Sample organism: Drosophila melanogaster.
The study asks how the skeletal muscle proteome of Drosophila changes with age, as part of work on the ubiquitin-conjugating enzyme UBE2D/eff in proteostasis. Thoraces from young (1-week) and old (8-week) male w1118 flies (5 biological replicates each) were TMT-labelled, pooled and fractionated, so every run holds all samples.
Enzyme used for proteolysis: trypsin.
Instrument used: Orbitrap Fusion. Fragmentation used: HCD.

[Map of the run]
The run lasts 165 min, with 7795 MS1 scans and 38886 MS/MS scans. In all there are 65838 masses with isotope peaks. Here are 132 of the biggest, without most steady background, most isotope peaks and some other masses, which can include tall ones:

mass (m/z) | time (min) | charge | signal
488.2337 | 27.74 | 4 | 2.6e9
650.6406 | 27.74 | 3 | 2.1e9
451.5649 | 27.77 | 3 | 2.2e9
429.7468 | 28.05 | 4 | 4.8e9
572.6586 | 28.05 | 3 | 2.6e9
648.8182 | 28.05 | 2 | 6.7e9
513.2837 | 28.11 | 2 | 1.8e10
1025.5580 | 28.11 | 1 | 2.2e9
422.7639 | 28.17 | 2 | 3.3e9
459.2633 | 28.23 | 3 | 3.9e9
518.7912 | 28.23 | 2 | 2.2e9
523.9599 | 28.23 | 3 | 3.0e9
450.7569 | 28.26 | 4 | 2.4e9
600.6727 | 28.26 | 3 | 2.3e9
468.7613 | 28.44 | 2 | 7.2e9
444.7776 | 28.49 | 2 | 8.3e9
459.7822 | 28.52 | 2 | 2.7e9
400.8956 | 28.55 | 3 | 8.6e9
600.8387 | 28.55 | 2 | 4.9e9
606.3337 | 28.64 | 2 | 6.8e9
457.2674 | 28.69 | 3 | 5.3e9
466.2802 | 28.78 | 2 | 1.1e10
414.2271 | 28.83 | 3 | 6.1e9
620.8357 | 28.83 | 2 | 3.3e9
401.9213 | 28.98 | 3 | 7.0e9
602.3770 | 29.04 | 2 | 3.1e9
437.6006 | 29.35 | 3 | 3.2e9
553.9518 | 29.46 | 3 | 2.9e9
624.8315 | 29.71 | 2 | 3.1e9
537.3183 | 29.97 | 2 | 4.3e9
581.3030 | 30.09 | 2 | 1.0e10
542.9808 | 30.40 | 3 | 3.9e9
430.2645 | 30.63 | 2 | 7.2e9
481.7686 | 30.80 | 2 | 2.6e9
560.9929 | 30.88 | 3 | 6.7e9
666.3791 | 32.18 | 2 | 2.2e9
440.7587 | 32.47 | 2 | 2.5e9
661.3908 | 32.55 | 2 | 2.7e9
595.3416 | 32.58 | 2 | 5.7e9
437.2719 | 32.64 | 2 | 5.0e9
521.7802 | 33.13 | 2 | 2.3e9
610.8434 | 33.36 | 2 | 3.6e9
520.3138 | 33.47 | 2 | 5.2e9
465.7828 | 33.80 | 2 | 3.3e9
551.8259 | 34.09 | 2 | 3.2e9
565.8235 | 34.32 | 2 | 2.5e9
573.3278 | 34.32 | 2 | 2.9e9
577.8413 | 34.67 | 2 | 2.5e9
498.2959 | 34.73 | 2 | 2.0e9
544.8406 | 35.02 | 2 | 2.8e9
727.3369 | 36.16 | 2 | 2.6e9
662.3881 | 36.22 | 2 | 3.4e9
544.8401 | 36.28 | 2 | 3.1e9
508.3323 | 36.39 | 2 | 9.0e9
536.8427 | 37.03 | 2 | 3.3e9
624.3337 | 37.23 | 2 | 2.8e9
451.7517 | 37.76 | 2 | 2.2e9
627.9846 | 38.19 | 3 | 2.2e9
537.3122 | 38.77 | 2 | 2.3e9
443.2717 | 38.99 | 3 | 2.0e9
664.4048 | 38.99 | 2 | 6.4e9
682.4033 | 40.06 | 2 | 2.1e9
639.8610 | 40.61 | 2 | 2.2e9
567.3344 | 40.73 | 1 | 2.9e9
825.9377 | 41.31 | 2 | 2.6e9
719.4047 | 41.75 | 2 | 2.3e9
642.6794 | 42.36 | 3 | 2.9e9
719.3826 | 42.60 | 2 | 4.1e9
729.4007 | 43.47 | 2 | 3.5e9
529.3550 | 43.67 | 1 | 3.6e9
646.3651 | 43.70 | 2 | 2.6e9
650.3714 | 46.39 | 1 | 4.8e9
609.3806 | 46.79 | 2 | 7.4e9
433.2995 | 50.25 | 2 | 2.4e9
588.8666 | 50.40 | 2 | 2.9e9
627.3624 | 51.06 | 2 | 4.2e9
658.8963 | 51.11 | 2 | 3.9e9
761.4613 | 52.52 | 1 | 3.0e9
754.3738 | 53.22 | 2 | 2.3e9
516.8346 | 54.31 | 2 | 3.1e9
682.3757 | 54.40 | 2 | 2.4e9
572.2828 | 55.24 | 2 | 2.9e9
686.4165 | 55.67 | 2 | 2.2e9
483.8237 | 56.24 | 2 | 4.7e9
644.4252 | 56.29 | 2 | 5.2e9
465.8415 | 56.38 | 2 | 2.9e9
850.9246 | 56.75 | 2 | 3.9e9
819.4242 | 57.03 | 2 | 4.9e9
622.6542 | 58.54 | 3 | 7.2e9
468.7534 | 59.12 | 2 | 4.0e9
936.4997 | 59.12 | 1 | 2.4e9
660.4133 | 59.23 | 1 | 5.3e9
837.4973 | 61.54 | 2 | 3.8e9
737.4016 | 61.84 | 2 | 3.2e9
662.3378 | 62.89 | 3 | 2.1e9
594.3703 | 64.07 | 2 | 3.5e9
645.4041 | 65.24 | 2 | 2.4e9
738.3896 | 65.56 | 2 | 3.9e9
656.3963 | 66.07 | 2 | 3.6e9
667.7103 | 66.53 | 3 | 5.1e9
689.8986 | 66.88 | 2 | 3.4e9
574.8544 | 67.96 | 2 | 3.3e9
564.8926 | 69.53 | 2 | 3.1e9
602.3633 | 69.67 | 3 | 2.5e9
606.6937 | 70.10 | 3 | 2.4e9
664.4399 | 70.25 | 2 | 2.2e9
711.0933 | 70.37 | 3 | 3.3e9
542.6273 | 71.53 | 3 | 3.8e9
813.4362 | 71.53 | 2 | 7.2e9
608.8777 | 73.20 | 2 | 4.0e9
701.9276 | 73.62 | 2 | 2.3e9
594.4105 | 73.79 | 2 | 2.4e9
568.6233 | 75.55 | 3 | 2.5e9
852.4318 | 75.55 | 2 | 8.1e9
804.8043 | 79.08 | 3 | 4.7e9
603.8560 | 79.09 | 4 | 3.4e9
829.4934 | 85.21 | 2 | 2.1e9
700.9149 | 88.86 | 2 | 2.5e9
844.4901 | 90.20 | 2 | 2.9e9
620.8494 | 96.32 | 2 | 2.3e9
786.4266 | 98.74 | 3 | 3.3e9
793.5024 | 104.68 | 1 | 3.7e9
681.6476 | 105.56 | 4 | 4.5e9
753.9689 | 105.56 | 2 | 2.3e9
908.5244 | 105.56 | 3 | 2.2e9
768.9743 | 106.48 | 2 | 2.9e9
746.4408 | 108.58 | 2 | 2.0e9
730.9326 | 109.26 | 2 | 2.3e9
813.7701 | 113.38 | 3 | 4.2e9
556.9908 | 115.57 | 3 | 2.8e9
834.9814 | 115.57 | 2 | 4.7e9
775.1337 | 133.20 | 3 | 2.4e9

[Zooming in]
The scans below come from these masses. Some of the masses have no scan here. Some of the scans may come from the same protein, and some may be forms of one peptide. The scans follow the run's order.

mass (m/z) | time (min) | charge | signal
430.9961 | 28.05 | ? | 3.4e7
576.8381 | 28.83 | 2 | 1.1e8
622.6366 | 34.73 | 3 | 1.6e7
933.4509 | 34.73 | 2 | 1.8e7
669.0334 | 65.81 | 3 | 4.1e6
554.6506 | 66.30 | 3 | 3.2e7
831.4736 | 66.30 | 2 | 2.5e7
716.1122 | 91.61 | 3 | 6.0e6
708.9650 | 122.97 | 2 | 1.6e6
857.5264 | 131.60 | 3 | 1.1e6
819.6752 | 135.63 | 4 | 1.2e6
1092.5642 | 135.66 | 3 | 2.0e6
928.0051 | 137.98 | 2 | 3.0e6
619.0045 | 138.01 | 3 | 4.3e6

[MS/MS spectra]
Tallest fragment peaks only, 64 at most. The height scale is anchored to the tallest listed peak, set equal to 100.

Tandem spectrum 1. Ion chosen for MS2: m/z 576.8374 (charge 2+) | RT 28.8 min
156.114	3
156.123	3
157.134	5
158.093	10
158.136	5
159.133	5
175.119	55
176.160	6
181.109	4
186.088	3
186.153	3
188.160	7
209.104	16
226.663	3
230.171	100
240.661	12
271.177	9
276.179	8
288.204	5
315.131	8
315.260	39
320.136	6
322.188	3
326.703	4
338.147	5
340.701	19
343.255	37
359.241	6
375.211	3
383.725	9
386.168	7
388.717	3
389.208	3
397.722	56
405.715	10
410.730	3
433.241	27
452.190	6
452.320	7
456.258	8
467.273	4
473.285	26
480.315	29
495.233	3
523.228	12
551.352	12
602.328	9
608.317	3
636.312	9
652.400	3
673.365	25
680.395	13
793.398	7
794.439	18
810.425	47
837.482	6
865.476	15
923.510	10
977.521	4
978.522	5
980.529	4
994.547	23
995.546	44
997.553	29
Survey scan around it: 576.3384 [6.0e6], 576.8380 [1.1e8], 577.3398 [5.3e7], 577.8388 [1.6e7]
Assignments: 230.171 is tag ion, 397.722 is b(5) 2+, 175.119 is y(1), 810.425 is y(7), 315.260 is a(1), 343.255 is b(1), 480.315 is b(2), 433.241 is b(6) 2+, 473.285 is y(4), 673.365 is y(6), 340.701 is b(4) 2+, 794.439 is b(5), 209.104 is int. HA, 865.476 is b(6), 680.395 is b(4), 551.352 is b(3), 405.715 is y(7) 2+, 158.093 is y(1)-NH3, 271.177 is y(2)-NH3, 602.328 is y(5), 456.258 is y(4)-NH3, 315.131 is int. AEN, 793.398 is y(7)-NH3, 386.168 is int. AENA, 452.320 is a(2), 320.136 is int. HAE-H2O, 837.482 is a(6), 359.241 is y(3), 452.190 is int. HAEN, 288.204 is y(2), 338.147 is int. HAE, 181.109 is int. HA-CO, 186.088 is int. NA, 389.208 is b(5)-NH3 2+, 652.400 is a(4), 388.717 is b(5)-H2O 2+
Peptide: [TMT6plex]-IHAENAIR (prob. 0.99)
From: Charged multivesicular body protein 1, isoform A (Chmp1, Q95SH2)

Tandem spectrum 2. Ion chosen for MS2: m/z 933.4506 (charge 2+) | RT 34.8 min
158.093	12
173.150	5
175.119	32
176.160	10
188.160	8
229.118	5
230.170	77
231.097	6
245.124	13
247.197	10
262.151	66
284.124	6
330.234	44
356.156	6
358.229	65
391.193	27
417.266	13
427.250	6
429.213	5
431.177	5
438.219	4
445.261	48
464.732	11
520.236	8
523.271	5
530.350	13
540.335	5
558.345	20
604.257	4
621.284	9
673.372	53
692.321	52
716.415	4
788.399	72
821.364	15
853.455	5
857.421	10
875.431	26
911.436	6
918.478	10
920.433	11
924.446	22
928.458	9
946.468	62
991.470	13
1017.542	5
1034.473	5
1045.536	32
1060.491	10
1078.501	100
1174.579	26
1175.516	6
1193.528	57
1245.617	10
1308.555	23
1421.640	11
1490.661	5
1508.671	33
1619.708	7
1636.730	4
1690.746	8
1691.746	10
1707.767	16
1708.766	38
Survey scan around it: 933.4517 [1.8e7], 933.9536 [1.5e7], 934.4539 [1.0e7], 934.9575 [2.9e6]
Assignments: 1078.501 is y(10), 230.170 is tag ion, 788.399 is b(5), 262.151 is y(2), 358.229 is b(1), 946.468 is b(7), 1193.528 is y(11), 673.372 is b(4), 692.321 is y(6), 445.261 is b(2), 330.234 is a(1), 1508.671 is y(14), 1045.536 is b(8), 175.119 is y(1), 391.193 is y(3), 1174.579 is b(9), 875.431 is b(6), 1308.555 is y(12), 924.446 is parent-H2O 2+, 558.345 is b(3), 821.364 is y(7), 530.350 is a(3), 417.266 is a(2), 991.470 is y(9), 245.124 is y(2)-NH3, 158.093 is y(1)-NH3, 920.433 is y(8), 1421.640 is y(13), 1060.491 is y(10)-H2O, 1245.617 is b(10), 918.478 is a(7), 857.421 is b(6)-H2O, 928.458 is b(7)-H2O, 621.284 is y(5), 520.236 is y(4), 231.097 is int. TE, 427.250 is b(2)-H2O, 1175.516 is y(11)-H2O, 431.177 is int. SIDD, 229.118 is int. ID, 1017.542 is a(8), 540.335 is b(3)-H2O, 1490.661 is y(14)-H2O, 604.257 is y(5)-NH3
Peptide: [TMT6plex]-QSIDDSAVEATEESR (prob. 0.99)
From: Protein spartin (spartin, Q9VN45)

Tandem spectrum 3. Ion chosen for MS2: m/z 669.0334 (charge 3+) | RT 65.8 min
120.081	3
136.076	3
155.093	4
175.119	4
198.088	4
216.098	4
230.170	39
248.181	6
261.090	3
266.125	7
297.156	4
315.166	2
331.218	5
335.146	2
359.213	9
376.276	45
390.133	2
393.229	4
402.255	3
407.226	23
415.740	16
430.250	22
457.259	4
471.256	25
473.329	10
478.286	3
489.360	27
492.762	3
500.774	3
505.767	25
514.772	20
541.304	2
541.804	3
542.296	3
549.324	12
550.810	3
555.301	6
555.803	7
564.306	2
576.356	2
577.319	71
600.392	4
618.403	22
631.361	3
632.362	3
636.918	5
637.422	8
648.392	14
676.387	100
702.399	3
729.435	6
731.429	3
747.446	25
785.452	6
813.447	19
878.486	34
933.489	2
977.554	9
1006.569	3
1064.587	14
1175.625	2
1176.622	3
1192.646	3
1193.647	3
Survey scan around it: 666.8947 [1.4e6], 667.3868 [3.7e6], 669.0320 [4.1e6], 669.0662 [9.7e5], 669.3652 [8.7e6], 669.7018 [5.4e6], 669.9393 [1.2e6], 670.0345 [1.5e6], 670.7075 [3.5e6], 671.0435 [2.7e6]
Assignments: 676.387 is b(4), 577.319 is b(3), 376.276 is y(1), 230.170 is tag ion, 878.486 is y(5), 489.360 is y(2), 471.256 is b(6) 2+, 505.767 is b(7)-H2O 2+, 747.446 is y(4), 407.226 is b(5) 2+, 430.250 is b(2), 618.403 is y(3), 514.772 is b(7) 2+, 813.447 is b(5), 648.392 is a(4), 1064.587 is y(7), 549.324 is a(3), 359.213 is b(1), 977.554 is y(6), 266.125 is int. HQ, 555.803 is b(8)-H2O 2+ M+1, 555.301 is b(8)-H2O 2+, 785.452 is a(5), 729.435 is y(4)-H2O, 331.218 is a(1), 600.392 is y(3)-H2O, 216.098 is int. QS, 198.088 is int. QS-H2O, 297.156 is int. QSV-H2O, 261.090 is int. ME, 120.081 is imm F, 402.255 is a(2), 1193.647 is y(8) M+1, 1176.622 is y(8)-NH3 M+1, 1192.646 is y(8), 390.133 is int. MEE, 564.306 is b(8) 2+, 315.166 is int. QSV, 1175.625 is y(8)-NH3
Peptide: [TMT6plex]-EAFVHQSVMEELK[TMT6plex] (prob. 0.99)
From: Protein mago nashi (mago, P49028)

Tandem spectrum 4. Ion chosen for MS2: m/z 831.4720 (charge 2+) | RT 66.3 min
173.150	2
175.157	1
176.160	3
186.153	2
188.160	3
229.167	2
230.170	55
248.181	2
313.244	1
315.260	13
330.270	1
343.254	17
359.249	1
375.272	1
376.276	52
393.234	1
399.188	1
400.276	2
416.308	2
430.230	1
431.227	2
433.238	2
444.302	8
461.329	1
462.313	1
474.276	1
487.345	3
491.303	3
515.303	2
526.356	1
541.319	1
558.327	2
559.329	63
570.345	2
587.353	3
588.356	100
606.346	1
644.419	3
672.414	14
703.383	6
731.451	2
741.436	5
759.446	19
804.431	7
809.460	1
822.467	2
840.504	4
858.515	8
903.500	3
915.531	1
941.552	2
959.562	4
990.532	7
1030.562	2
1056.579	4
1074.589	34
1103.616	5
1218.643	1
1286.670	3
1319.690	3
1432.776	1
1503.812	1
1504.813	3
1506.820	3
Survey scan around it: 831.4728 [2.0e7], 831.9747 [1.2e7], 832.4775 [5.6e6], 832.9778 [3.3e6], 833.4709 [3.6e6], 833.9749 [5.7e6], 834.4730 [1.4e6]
Assignments: 588.356 is y(3), 559.329 is b(3), 230.170 is tag ion, 376.276 is y(1), 1074.589 is b(8), 759.446 is b(5), 343.254 is b(1), 672.414 is b(4), 315.260 is a(1), 444.302 is b(2), 858.515 is b(6), 804.431 is y(5), 990.532 is y(7), 703.383 is y(4), 741.436 is b(5)-H2O, 1103.616 is y(8), 840.504 is b(6)-H2O, 1056.579 is b(8)-H2O, 959.562 is b(7), 491.303 is y(2), 1286.670 is b(10), 903.500 is y(6), 1319.690 is y(10), 644.419 is a(4), 731.451 is a(5), 822.467 is parent-H2O 2+, 416.308 is a(2), 941.552 is b(7)-H2O, 570.345 is y(3)-H2O, 541.319 is b(3)-H2O, 1218.643 is y(9), 474.276 is y(2)-NH3, 359.249 is y(1)-NH3
Peptide: [TMT6plex]-LTDISVTDPDK[TMT6plex] (prob. 0.99)
From: U6 snRNA-associated Sm-like protein LSm2 (Dmel\CG10418, Q9VTW6)

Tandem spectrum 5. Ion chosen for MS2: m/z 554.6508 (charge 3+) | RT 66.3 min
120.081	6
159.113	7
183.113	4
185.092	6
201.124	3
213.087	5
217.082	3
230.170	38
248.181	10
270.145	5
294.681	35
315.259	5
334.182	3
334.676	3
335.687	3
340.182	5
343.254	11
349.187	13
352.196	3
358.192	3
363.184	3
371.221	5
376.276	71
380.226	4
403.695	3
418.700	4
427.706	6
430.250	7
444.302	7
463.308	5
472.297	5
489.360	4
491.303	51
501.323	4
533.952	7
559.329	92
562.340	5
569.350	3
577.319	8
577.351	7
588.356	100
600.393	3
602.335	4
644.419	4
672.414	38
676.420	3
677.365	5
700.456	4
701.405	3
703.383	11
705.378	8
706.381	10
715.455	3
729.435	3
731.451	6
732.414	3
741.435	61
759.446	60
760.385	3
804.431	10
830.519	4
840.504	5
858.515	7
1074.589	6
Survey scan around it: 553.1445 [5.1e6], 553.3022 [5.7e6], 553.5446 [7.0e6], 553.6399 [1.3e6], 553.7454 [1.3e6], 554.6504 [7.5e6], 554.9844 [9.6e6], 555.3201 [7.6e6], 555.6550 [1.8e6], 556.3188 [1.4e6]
Same neutral mass as scan 4, in a different charge state and at about the same time. Shared peaks include scan 4's b(5), b(6), b(8), y(1), y(2), y(3), y(4) and y(5).
Assignments: 588.356 is y(3), 559.329 is b(3), 376.276 is y(1), 741.435 is b(5)-H2O, 759.446 is b(5), 491.303 is y(2), 672.414 is b(4), 230.170 is tag ion, 294.681 is y(3) 2+, 343.254 is b(1), 703.383 is y(4), 804.431 is y(5), 858.515 is b(6), 444.302 is b(2), 1074.589 is b(8), 731.451 is a(5), 185.092 is int. DP-CO, 213.087 is int. DP, 315.259 is a(1), 840.504 is b(6)-H2O, 183.113 is int. IS-H2O, 644.419 is a(4), 830.519 is a(6), 201.124 is int. IS, 217.082 is int. TD, 352.196 is y(4) 2+
Peptide: [TMT6plex]-LTDISVTDPDK[TMT6plex] (prob. 0.99)
From: U6 snRNA-associated Sm-like protein LSm2 (Dmel\CG10418, Q9VTW6)

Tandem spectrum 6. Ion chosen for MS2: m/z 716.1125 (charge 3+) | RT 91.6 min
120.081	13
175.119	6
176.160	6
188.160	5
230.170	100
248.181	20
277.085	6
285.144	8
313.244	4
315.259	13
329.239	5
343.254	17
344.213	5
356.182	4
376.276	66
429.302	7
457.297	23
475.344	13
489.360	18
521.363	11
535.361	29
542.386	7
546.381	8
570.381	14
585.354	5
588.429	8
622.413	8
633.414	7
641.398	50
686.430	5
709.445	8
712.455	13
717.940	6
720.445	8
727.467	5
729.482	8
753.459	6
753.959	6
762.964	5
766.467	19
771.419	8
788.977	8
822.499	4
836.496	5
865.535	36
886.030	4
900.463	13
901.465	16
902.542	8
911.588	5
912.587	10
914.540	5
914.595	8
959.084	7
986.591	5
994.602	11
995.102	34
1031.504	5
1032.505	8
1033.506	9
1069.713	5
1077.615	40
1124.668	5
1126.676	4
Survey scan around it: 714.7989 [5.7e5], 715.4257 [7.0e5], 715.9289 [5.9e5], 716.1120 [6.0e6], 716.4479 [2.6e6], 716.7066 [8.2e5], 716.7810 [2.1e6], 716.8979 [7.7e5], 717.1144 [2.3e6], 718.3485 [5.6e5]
Assignments: 230.170 is tag ion, 376.276 is y(1), 641.398 is b(8) 2+, 1077.615 is y(8), 865.535 is y(6), 535.361 is b(6) 2+, 457.297 is b(2), 766.467 is y(5), 343.254 is b(1), 570.381 is b(3), 712.455 is b(5), 475.344 is y(2), 315.259 is a(1), 120.081 is imm F, 709.445 is y(4), 902.542 is y(13) 2+, 622.413 is y(3), 788.977 is y(11) 2+, 542.386 is a(3), 429.302 is a(2), 753.959 is b(11)-H2O 2+, 753.459 is y(10) 2+, 717.940 is y(9) 2+, 836.496 is b(12) 2+, 762.964 is b(11) 2+, 1069.713 is b(6), 886.030 is b(13) 2+
Peptide: [TMT6plex]-LNLAAK[TMT6plex]PDVGSFVK[TMT6plex] (prob. 0.99)
From: Microsomal triacylglycerol transfer protein (Mtp, Q9VIH3)

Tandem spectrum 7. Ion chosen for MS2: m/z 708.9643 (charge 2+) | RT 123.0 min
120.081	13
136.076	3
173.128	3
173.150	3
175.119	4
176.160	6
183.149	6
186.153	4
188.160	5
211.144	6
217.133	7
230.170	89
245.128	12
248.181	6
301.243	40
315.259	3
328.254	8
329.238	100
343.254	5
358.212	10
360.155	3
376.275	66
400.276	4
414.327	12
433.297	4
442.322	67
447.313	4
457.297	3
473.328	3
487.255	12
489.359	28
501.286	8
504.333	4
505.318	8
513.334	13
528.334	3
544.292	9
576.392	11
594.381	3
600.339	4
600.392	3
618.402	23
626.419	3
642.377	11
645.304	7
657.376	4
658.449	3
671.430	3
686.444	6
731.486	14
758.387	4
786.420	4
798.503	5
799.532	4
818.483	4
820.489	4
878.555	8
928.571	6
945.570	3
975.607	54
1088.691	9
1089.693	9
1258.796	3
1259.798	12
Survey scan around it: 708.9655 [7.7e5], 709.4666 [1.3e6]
Assignments: 329.238 is b(1), 230.170 is tag ion, 442.322 is b(2), 376.275 is y(1), 975.607 is y(6), 301.243 is a(1), 489.359 is y(2), 618.402 is y(3), 731.486 is y(4), 120.081 is imm F, 414.327 is a(2), 487.255 is int. PFIE, 245.128 is int. PF, 358.212 is int. IPF, 1089.693 is y(7) M+1, 1088.691 is y(7), 878.555 is y(5), 217.133 is int. PF-CO, 928.571 is b(6), 211.144 is int. IP, 686.444 is b(4), 183.149 is int. IP-CO, 799.532 is b(5), 600.339 is int. PFIEI, 600.392 is y(3)-H2O, 658.449 is a(4)
Peptide: [TMT6plex]-VIPFIEIK[TMT6plex] (prob. 0.99)
From: MYND-type zinc finger-containing chromatin reader Zmynd8 (Zmynd8, Q7KRS9)

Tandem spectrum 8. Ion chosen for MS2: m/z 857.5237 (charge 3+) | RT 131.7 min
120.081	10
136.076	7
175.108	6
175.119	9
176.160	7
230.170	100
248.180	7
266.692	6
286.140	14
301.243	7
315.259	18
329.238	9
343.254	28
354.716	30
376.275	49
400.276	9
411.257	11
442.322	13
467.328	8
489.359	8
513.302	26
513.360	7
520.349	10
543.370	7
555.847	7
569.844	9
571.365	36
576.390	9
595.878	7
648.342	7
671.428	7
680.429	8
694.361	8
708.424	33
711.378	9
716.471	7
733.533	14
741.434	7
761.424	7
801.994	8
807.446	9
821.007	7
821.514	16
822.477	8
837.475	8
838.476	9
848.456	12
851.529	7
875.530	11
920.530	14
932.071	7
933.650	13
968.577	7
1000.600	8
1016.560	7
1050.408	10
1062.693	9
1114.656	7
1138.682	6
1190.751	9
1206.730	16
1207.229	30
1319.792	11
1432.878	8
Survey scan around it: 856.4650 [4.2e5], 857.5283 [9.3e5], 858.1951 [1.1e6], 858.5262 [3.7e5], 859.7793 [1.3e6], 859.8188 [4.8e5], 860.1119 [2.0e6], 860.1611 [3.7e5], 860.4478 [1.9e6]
Assignments: 230.170 is tag ion, 376.275 is y(1), 571.365 is b(3), 708.424 is b(4), 354.716 is b(4) 2+, 343.254 is b(1), 513.302 is b(7) 2+, 315.259 is a(1), 821.514 is b(5), 733.533 is y(2), 442.322 is b(2), 933.650 is y(4), 411.257 is b(5) 2+, 875.530 is y(11) 2+, 1319.792 is y(7), 120.081 is imm F, 1190.751 is y(6), 569.844 is b(8) 2+, 1062.693 is y(5), 680.429 is a(4), 467.328 is y(4) 2+, 1000.600 is y(13) 2+, 1432.878 is y(8), 801.994 is y(10) 2+, 932.071 is y(12) 2+, 968.577 is b(6), 1114.656 is y(15) 2+, 595.878 is y(6) 2+, 543.370 is a(3), 1138.682 is b(8)
Peptide: [TMT6plex]-IVEHLFGLLEQESIK[TMT6plex]K[TMT6plex] (prob. 0.99)
From: Microsomal triacylglycerol transfer protein (Mtp, Q9VIH3)

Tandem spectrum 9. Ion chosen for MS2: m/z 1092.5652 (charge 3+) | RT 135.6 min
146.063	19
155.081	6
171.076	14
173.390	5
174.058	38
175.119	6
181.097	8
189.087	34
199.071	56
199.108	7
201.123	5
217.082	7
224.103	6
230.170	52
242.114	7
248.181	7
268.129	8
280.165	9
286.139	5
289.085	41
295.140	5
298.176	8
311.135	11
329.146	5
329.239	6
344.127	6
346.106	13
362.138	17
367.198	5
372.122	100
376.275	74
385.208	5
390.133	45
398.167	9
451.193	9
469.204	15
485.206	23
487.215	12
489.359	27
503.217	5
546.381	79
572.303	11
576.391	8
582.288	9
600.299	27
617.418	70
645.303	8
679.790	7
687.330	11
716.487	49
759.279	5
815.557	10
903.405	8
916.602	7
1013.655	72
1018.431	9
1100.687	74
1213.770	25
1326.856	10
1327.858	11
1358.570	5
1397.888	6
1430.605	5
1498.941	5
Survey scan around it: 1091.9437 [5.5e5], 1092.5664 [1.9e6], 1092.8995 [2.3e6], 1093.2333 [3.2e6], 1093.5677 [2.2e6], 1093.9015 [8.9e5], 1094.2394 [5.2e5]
Assignments: 372.122 is b(3)-H2O, 546.381 is y(3), 1100.687 is y(9), 376.275 is y(1), 1013.655 is y(8), 617.418 is y(4), 199.071 is int. DT-H2O, 230.170 is tag ion, 716.487 is y(5), 390.133 is b(3), 289.085 is b(2), 174.058 is b(1), 189.087 is int. ST, 489.359 is y(2), 1213.770 is y(10), 485.206 is b(4)-H2O, 146.063 is a(1), 362.138 is a(3), 171.076 is int. ST-H2O, 487.215 is int. PGSSSA, 1327.858 is y(11) M+1, 815.557 is y(6), 1326.856 is y(11), 280.165 is int. ISP-H2O, 298.176 is int. ISP, 181.097 is int. PT-H2O, 268.129 is int. SPT-H2O, 242.114 is int. PGS, 199.108 is int. PT, 916.602 is y(7), 217.082 is int. DT, 1397.888 is y(12), 155.081 is int. PG, 224.103 is int. PGS-H2O, 329.146 is int. PGSS, 503.217 is b(4), 385.208 is int. SPTV, 286.139 is int. SPT, 201.123 is int. LS, 1498.941 is y(13)
Peptide: [Acetyl]-MDTLPGSSSALSTDDEQTALISPTVVAGLK[TMT6plex] (prob. 0.99)
From: COMM domain-containing protein 3 (Dmel\CG12106, Q9I7W2)

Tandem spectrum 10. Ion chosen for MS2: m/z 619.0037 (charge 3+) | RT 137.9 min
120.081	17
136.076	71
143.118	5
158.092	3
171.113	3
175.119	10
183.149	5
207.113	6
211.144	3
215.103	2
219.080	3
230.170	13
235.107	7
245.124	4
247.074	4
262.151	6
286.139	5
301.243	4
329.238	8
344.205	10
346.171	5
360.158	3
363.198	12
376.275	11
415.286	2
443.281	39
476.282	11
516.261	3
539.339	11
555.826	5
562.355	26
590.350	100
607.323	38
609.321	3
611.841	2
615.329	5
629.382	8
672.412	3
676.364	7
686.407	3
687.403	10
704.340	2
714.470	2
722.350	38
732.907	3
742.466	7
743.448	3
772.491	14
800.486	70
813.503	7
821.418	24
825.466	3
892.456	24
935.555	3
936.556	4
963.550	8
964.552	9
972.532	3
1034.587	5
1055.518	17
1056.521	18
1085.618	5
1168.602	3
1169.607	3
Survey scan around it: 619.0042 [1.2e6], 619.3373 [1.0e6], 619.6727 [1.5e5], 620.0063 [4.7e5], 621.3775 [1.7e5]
Assignments: 590.350 is b(3), 136.076 is imm Y, 800.486 is b(5), 443.281 is b(2), 722.350 is y(6), 607.323 is y(5), 562.355 is a(3), 892.456 is y(8), 821.418 is y(7), 1056.521 is y(9) M+1, 120.081 is imm F, 1055.518 is y(9), 772.491 is a(5), 230.170 is tag ion, 363.198 is y(3), 476.282 is y(4), 687.403 is b(4), 175.119 is y(1), 964.552 is b(6) M+1, 329.238 is b(1), 963.550 is b(6), 235.107 is int. YA, 207.113 is int. YA-CO, 262.151 is y(2), 286.139 is int. AVD, 346.171 is y(3)-NH3, 1034.587 is b(7), 183.149 is int. PL-CO, 143.118 is int. AV-CO, 301.243 is a(1), 247.074 is int. DM, 936.556 is a(6) M+1, 245.124 is y(2)-NH3, 935.555 is a(6), 219.080 is int. DM-CO, 158.092 is y(1)-NH3, 1169.607 is y(10) M+1, 211.144 is int. PL, 360.158 is int. DML, 1168.602 is y(10), 171.113 is int. AV, 215.103 is int. VD, 415.286 is a(2), 704.340 is y(6)-H2O
Peptide: [TMT6plex]-VNFPLYAVDMLTSR (prob. 0.99)
From: GH07831p (CG9175, Q95SQ7)

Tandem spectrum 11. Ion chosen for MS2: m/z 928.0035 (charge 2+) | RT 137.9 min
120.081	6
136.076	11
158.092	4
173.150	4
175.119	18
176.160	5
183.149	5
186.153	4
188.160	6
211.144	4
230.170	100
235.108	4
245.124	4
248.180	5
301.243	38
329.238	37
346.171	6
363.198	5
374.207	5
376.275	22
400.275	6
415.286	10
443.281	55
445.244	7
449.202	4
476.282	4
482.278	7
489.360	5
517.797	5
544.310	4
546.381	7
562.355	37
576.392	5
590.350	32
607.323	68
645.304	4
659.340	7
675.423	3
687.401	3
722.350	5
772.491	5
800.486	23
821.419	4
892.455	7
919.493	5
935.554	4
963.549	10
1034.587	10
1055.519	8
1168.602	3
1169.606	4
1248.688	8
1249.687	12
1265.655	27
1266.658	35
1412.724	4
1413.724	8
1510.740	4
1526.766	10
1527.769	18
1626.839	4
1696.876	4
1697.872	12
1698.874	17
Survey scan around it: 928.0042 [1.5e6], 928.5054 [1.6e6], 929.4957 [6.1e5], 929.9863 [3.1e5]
Same neutral mass as scan 10, in a different charge state and at about the same time. Recurring here: scan 10's y(3), y(4), y(5), y(6), y(7), y(8), y(9) and y(10).
Assignments: 230.170 is tag ion, 607.323 is y(5), 443.281 is b(2), 301.243 is a(1), 329.238 is b(1), 562.355 is a(3), 1266.658 is y(11) M+1, 590.350 is b(3), 1265.655 is y(11), 800.486 is b(5), 175.119 is y(1), 1527.769 is y(13) M+1, 1249.687 is b(9) M+1, 136.076 is imm Y, 963.549 is b(6), 1526.766 is y(13), 1034.587 is b(7), 415.286 is a(2), 1248.688 is b(9), 1055.519 is y(9), 659.340 is int. PLYAVD, 445.244 is int. PLYA, 892.455 is y(8), 346.171 is y(3)-NH3, 120.081 is imm F, 772.491 is a(5), 374.207 is int. PLY, 919.493 is parent-NH3 2+, 722.350 is y(6), 183.149 is int. PL-CO, 363.198 is y(3), 158.092 is y(1)-NH3, 211.144 is int. PL, 449.202 is int. YAVD, 245.124 is y(2)-NH3, 935.554 is a(6), 1169.606 is y(10) M+1, 1412.724 is y(12), 235.108 is int. YA, 821.419 is y(7), 544.310 is int. PLYAV, 476.282 is y(4), 687.401 is b(4), 1168.602 is y(10)
Peptide: [TMT6plex]-VNFPLYAVDMLTSR (prob. 0.99)
From: GH07831p (CG9175, Q95SQ7)

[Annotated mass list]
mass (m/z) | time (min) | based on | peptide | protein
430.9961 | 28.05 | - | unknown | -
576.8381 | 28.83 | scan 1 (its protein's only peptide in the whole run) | [TMT6plex]-IHAENAIR | Chmp1 (rests on one peptide)
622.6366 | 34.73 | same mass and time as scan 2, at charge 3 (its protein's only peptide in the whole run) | [TMT6plex]-QSIDDSAVEATEESR | spartin (rests on one peptide)
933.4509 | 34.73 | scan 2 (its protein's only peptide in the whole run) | [TMT6plex]-QSIDDSAVEATEESR | spartin (rests on one peptide)
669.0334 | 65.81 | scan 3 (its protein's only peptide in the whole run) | [TMT6plex]-EAFVHQSVMEELK[TMT6plex] | mago (rests on one peptide)
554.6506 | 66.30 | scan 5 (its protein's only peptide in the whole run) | [TMT6plex]-LTDISVTDPDK[TMT6plex] | U6 snRNA-associated Sm-like protein LSm2 (Q9VTW6) (rests on one peptide)
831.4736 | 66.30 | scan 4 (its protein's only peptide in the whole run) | [TMT6plex]-LTDISVTDPDK[TMT6plex] | U6 snRNA-associated Sm-like protein LSm2 (Q9VTW6) (rests on one peptide)
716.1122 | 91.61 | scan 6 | [TMT6plex]-LNLAAK[TMT6plex]PDVGSFVK[TMT6plex] | Mtp
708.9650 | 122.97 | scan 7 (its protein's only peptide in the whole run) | [TMT6plex]-VIPFIEIK[TMT6plex] | Zmynd8 (rests on one peptide)
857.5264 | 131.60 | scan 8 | [TMT6plex]-IVEHLFGLLEQESIK[TMT6plex]K[TMT6plex] | Mtp
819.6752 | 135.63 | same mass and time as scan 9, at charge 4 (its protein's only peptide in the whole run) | [Acetyl]-MDTLPGSSSALSTDDEQTALISPTVVAGLK[TMT6plex] | COMM domain-containing protein 3 (Q9I7W2) (rests on one peptide)
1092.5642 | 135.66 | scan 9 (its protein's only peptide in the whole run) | [Acetyl]-MDTLPGSSSALSTDDEQTALISPTVVAGLK[TMT6plex] | COMM domain-containing protein 3 (Q9I7W2) (rests on one peptide)
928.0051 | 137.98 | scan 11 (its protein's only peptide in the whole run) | [TMT6plex]-VNFPLYAVDMLTSR | GH07831p (Q95SQ7) (rests on one peptide)
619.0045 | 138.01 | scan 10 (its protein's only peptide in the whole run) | [TMT6plex]-VNFPLYAVDMLTSR | GH07831p (Q95SQ7) (rests on one peptide)

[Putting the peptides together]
- Scans 6 and 8: 2 peptides of Microsomal triacylglycerol transfer protein (Mtp, Q9VIH3). These scans cover residues 222-235 and 395-410 of its 886 residues.